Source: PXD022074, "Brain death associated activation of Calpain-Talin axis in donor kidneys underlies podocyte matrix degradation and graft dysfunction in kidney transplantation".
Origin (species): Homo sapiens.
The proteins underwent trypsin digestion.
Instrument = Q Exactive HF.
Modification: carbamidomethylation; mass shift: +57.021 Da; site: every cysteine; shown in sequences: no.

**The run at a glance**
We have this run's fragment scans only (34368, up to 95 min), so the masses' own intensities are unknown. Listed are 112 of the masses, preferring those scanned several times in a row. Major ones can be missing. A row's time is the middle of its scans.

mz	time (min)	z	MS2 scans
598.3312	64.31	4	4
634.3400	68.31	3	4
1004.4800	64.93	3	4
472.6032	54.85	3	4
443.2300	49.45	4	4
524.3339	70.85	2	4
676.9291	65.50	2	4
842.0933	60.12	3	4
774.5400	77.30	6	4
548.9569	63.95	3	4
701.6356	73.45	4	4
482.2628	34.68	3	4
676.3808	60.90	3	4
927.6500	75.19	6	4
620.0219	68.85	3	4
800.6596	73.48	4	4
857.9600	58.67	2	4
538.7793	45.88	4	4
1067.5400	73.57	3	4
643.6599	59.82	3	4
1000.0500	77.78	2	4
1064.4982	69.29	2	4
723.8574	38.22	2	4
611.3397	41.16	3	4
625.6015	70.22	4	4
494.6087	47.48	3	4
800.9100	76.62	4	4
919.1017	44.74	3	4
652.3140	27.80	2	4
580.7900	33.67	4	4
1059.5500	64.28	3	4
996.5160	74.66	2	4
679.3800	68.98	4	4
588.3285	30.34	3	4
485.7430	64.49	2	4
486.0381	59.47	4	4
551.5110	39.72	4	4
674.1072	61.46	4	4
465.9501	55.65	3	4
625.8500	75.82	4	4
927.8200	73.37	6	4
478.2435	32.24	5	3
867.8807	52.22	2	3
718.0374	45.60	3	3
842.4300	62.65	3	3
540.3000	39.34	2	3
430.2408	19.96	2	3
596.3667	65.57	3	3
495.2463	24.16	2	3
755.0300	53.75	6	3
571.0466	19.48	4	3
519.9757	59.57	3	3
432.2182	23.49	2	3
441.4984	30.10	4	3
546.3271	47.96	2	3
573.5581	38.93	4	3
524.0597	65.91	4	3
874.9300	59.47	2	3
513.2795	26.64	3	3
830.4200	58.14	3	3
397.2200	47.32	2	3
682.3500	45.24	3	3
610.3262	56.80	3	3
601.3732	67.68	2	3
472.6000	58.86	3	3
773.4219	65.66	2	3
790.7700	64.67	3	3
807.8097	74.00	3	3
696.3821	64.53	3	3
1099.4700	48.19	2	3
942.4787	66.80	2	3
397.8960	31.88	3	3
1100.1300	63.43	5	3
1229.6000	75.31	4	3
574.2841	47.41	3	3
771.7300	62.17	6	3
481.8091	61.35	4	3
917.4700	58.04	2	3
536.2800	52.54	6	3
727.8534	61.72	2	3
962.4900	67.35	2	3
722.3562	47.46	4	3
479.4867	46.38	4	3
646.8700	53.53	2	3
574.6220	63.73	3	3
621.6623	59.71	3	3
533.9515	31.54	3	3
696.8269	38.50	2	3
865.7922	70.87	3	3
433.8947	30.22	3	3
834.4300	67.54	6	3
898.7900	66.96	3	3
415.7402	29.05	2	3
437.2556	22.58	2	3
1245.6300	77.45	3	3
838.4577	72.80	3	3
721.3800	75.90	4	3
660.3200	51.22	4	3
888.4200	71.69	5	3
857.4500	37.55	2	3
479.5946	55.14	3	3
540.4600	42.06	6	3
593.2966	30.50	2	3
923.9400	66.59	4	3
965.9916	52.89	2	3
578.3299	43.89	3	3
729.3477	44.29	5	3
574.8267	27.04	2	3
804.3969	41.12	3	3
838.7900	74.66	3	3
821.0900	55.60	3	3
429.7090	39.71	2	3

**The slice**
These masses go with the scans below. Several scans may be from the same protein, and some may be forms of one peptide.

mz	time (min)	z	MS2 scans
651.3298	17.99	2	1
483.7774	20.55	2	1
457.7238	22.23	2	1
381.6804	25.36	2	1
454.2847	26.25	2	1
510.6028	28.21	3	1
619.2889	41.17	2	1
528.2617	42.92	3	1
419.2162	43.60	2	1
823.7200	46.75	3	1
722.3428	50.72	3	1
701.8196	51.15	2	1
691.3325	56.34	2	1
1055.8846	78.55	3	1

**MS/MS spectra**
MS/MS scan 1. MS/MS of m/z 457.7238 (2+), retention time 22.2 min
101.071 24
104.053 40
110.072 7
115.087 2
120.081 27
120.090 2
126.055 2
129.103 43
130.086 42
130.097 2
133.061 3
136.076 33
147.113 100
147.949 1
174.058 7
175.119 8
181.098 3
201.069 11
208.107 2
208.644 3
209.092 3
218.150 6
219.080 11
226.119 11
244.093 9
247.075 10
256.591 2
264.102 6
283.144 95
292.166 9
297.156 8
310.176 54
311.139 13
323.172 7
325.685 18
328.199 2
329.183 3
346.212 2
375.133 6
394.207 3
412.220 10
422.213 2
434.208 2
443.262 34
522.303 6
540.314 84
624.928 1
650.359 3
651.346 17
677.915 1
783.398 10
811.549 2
Peak annotations: 101.071 Imm-Q; 104.053 Imm-M; 129.103 y1-H2O; 130.086 y1-NH3; 147.113 y1; 218.150 y2; 219.080 a2; 226.119 internal QP; 244.093 internal DQ; 247.075 b2; 297.156 internal PQA; 323.172 internal QPP; 328.199 y3-H2O; 329.183 y3-NH3; 346.212 y3; 375.133 b3; 394.207 internal PPQA; 443.262 y4; 540.314 y5; 651.346 y6-NH3; 783.398 y7
Peptide call: MDQPPQAK
Posterior probability: 0.99

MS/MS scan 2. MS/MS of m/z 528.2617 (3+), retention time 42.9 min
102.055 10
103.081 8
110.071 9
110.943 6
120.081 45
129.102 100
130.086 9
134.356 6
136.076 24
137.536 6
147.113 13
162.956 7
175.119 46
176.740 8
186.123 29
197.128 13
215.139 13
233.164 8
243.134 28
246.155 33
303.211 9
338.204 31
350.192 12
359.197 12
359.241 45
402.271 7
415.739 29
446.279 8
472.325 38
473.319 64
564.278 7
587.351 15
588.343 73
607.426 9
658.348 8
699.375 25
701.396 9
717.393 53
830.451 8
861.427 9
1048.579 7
Peak annotations: 102.055 Imm-E; 120.081 Imm-F; 175.119 y1; 186.123 b2; 246.155 y2; 359.241 y3; 446.279 b4; 472.325 y4; 587.351 y5; 701.396 y6; 861.427 y7
Peptide call: GKFLEM(ox)CNDLLAR
Posterior probability: 0.99

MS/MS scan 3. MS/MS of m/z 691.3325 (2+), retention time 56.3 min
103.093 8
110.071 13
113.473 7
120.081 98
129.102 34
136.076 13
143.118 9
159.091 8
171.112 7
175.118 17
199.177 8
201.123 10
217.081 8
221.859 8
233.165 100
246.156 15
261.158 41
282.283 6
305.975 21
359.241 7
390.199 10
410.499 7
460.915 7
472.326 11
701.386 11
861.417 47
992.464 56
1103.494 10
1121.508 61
Relative to scan 2, the neutral mass is about 201.11 Da lighter. Shared peaks include that scan's y1, y2, y3, y4, y6 and y7.
Peak annotations: 120.081 Imm-F; 175.118 y1; 233.165 a2; 246.156 y2; 261.158 b2; 359.241 y3; 390.199 b3; 472.326 y4; 701.386 y6; 861.417 y7; 992.464 y8; 1103.494 y9-H2O; 1121.508 y9
Peptide call: FLEMCNDLLAR
Posterior probability: 0.99

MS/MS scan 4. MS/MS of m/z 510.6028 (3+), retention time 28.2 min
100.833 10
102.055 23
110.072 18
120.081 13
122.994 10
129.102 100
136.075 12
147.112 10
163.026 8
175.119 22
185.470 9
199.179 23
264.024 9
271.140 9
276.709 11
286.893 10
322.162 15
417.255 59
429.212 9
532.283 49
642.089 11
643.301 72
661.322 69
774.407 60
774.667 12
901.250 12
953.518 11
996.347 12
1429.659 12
Peak annotations: 102.055 Imm-E; 175.119 y1; 271.140 internal GNV; 417.255 y4; 532.283 y5; 643.301 b6; 661.322 y6; 774.407 y7
Peptide call: DEKGNVLLEDGKGR
Posterior probability: 0.90

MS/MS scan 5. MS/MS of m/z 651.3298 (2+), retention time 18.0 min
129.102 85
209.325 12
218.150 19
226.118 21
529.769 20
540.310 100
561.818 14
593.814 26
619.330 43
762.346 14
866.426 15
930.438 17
Against scan 1, the neutral mass is about 387.21 Da heavier. The peaks in common include scan 1's y2 and y5. Shifted by that mass: scan 1's b3 to 762.346 (b6 here).
Peak annotations: 129.102 y1-H2O; 218.150 y2; 226.118 b2-H2O; 529.769 y9 2+; 540.310 y5; 561.818 y10-CH4SO 2+; 593.814 y10 2+; 619.330 prec-CH4SO 2+; 762.346 b6; 930.438 y8
Peptide call: DKKM(ox)DQPPQAK
Posterior probability: 0.99

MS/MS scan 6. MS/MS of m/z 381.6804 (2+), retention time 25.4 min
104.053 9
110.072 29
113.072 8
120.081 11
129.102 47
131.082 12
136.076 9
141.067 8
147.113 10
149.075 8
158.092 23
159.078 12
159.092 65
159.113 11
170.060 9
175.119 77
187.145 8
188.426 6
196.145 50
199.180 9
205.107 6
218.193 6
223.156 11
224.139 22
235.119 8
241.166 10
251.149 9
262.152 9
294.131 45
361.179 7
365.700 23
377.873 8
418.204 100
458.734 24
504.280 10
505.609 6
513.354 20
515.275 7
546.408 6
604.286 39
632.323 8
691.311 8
Peak annotations: 131.082 a2; 141.067 b2-H2O; 158.092 y1-NH3; 159.078 b2; 159.092 Imm-W; 175.119 y1; 294.131 y5-NH3 2+; 361.179 y3; 418.204 y4; 604.286 y5; 691.311 y6
Peptide call: ASWGADR
Posterior probability: 0.99

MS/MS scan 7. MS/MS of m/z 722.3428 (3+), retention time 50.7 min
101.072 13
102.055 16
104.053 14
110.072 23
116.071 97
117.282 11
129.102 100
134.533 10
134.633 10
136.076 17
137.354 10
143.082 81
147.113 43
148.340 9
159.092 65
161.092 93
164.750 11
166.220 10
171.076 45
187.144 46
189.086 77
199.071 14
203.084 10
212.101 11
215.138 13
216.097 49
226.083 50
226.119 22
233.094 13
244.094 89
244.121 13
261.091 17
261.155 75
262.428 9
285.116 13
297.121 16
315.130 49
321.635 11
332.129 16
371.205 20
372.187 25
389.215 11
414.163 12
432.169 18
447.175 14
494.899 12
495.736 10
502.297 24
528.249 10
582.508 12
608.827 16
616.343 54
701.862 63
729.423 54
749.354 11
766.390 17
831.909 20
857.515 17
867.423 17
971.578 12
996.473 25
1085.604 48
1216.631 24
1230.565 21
Peak annotations: 101.072 Imm-Q; 102.055 Imm-E; 104.053 Imm-M; 129.102 y1-H2O; 147.113 y1; 159.092 Imm-W; 161.092 a2; 171.076 b2-H2O; 189.086 b2; 203.084 internal AM; 216.097 internal TN; 226.083 internal NE-H2O; 233.094 internal ME-CO; 244.094 internal NE; 261.091 internal ME; 261.155 y2; 285.116 b3-H2O; 315.130 internal NEA; 332.129 internal EAM; 371.205 y3-H2O; 372.187 y3-NH3; 389.215 y3; 414.163 b4-H2O; 432.169 b4; 502.297 y4; 608.827 y10 2+; 616.343 y5; 701.862 y11 2+; 729.423 y6; 766.390 y12 2+; 831.909 y13 2+; 857.515 y7; 867.423 y14 2+; 971.578 y8; 1085.604 y9; 1216.631 y10
Peptide call: STNEAMEWMNNKLNLQNK
Posterior probability: 0.99

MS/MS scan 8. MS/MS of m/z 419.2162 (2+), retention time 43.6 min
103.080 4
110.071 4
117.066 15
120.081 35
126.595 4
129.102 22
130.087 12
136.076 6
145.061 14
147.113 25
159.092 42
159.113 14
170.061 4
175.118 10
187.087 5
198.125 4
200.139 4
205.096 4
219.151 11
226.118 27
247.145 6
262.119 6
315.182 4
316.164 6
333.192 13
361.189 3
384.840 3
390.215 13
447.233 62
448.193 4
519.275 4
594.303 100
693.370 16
Peak annotations: 117.066 a2; 120.081 Imm-F; 129.102 y1-H2O; 130.087 y1-NH3; 145.061 b2; 147.113 y1; 159.092 Imm-W; 205.096 internal FG; 226.118 b3-H2O; 247.145 internal VF; 262.119 internal FGG; 315.182 y2-H2O; 316.164 y2-NH3; 333.192 y2; 361.189 internal VFGG; 390.215 y3; 447.233 y4; 594.303 y5; 693.370 y6
Peptide call: GSVFGGWK
Posterior probability: 0.99

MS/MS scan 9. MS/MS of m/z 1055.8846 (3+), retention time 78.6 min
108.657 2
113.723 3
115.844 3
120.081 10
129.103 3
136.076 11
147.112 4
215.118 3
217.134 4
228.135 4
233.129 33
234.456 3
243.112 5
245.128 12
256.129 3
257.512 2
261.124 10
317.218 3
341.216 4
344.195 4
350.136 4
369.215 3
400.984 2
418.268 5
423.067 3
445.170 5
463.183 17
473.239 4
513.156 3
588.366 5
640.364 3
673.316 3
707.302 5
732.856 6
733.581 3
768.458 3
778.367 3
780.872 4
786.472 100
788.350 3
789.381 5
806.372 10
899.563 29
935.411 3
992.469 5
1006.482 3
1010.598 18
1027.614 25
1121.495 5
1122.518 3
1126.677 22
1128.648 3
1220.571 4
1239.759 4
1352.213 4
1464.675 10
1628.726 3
Peak annotations: 120.081 Imm-F; 129.103 y1-H2O; 136.076 Imm-Y; 147.112 y1; 217.134 internal PF-CO; 228.135 internal NL; 233.129 a2; 243.112 b2-H2O; 245.128 internal PF; 256.129 internal PTG; 261.124 b2; 317.218 y3; 341.216 internal IVQ; 344.195 internal PFV; 350.136 internal FSD; 369.215 internal LPTG; 418.268 y4; 445.170 b4-H2O; 463.183 b4; 473.239 internal PFVE; 588.366 y6; 673.316 internal PFVEAE; 707.302 b6; 768.458 y8-H2O; 780.872 b14-NH3 2+; 786.472 y8; 788.350 b7-H2O; 789.381 b14 2+; 806.372 b7; 899.563 y9; 935.411 b8; 1010.598 y10-NH3; 1027.614 y10; 1126.677 y11; 1239.759 y12; 1352.213 y25 2+; 1464.675 b13
Peptide call: (ac)-AFSDPFVEAEKSNLAYDIVQLPTGLTGIK
Posterior probability: 0.85
Lower-ranked matches: another sequence or form, 0.15

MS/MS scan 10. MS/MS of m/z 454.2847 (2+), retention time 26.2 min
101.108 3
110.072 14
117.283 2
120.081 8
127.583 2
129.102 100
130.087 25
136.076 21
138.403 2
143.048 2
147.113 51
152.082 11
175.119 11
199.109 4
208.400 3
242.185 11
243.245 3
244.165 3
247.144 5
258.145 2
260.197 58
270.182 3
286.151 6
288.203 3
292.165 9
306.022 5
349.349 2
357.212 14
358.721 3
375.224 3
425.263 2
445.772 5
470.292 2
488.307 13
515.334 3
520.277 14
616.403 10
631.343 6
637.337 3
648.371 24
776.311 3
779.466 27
Peak annotations: 101.108 a1; 129.102 y1-H2O; 130.087 y1-NH3; 136.076 Imm-Y; 147.113 y1; 242.185 y2-H2O; 260.197 y2; 292.165 b2; 357.212 y3-H2O; 375.224 y3; 445.772 prec-NH3 2+; 488.307 y4; 515.334 b4-H2O; 520.277 internal YKLD; 616.403 y5; 631.343 b5-NH3; 648.371 b5; 779.466 y6
Peptide call: KYKLDIK
Posterior probability: 0.99

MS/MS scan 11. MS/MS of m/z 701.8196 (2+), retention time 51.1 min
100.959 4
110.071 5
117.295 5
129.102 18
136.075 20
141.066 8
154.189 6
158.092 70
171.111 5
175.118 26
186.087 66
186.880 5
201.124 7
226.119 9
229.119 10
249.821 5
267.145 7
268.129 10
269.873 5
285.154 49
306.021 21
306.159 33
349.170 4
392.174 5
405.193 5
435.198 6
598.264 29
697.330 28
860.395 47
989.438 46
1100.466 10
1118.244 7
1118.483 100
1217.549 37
Peak annotations: 136.075 Imm-Y; 158.092 a2; 171.111 internal AV; 175.118 y1; 186.087 b2; 201.124 internal VE-CO; 229.119 internal VE; 267.145 b3-H2O; 268.129 b3-NH3; 285.154 b3; 306.159 y2; 349.170 y5 2+; 435.198 y3; 598.264 y4; 697.330 y5; 860.395 y6; 989.438 y7; 1100.466 y8-H2O; 1118.483 y8; 1217.549 y9
Peptide call: NAVEEYVYEMR
Posterior probability: 0.99

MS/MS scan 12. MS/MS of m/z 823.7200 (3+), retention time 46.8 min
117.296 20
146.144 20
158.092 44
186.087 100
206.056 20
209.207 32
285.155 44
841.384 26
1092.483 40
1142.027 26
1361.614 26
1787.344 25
Peak annotations: 158.092 a2; 186.087 b2; 285.155 b3; 1092.483 y17 2+; 1142.027 y18 2+
Peptide call: NAVEEYVYEM(ox)RDKLSGEYEK isolated at M+1
Posterior probability: 0.60
Lower-ranked matches: another sequence or form, 0.40

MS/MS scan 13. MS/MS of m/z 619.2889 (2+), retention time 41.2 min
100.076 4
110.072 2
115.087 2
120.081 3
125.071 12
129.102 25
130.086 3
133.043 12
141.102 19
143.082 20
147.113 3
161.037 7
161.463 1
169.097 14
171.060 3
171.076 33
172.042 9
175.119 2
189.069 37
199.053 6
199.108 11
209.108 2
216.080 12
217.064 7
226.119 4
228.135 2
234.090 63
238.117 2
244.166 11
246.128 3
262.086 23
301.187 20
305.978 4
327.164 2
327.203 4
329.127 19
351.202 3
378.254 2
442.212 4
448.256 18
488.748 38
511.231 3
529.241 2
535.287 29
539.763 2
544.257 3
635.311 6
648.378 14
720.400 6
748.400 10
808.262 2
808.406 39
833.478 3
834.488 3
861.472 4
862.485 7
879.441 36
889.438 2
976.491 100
Peak annotations: 120.081 Imm-F; 129.102 y1-H2O; 130.086 y1-NH3; 133.043 a1; 141.102 internal PA-CO; 147.113 y1; 169.097 internal PA; 199.108 internal TP; 234.090 a2; 244.166 y2; 262.086 b2; 301.187 y3; 329.127 internal PAC; 442.212 internal PACI; 448.256 y4; 488.748 y9 2+; 529.241 internal PACIS; 535.287 y5; 648.378 y6; 808.406 y7; 879.441 y8; 976.491 y9
Peptide call: CTPACISFGPK
Posterior probability: 0.99

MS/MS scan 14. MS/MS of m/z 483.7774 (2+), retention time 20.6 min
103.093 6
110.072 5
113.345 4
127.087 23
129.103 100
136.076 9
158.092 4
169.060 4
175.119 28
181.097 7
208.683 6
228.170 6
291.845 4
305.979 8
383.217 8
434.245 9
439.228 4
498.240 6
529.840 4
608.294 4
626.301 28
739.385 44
Peak annotations: 110.072 Imm-H; 158.092 y1-NH3; 175.119 y1; 228.170 b2; 383.217 y3; 434.245 y7 2+; 498.240 y4; 608.294 y5-H2O; 626.301 y5; 739.385 y6
Peptide call: VKIQDAHR
Posterior probability: 0.99

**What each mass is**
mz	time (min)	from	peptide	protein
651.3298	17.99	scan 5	DKKM(ox)DQPPQAK	HSPA4
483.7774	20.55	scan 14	VKIQDAHR	WDR1
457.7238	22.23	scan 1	MDQPPQAK	HSPA4
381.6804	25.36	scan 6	ASWGADR	SEMA4B
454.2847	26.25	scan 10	KYKLDIK	HSPA4
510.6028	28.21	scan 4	DEKGNVLLEDGKGR	SEMA4B
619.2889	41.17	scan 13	CTPACISFGPK	HSPA4
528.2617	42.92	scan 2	GKFLEM(ox)CNDLLAR	HSPA4
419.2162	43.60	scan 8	GSVFGGWK	ADH6
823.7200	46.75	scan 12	NAVEEYVYEM(ox)RDKLSGEYEK isolated at M+1 (uncertain)	HSPA4, if the peptide is right
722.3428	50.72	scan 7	STNEAMEWMNNKLNLQNK	HSPA4
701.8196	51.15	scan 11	NAVEEYVYEMR	HSPA4
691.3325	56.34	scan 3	FLEMCNDLLAR	HSPA4
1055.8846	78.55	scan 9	(ac)-AFSDPFVEAEKSNLAYDIVQLPTGLTGIK	HSPA4

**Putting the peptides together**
- Scans 1, 2, 3, 5, 7, 9, 10, 11 and 13: 9 peptides of Heat shock 70 kDa protein 4 (HSPA4, P34932). These scans cover residues 34-44, 74-102, 251-257, 304-316, 558-568, 619-629 and 737-754 of its 840 residues. Scan 12 may belong here too.
- Scans 4 and 6: 2 peptides of Semaphorin-4B (SEMA4B, Q9NPR2). These scans cover residues 171-184 and 706-712 of its 837 residues.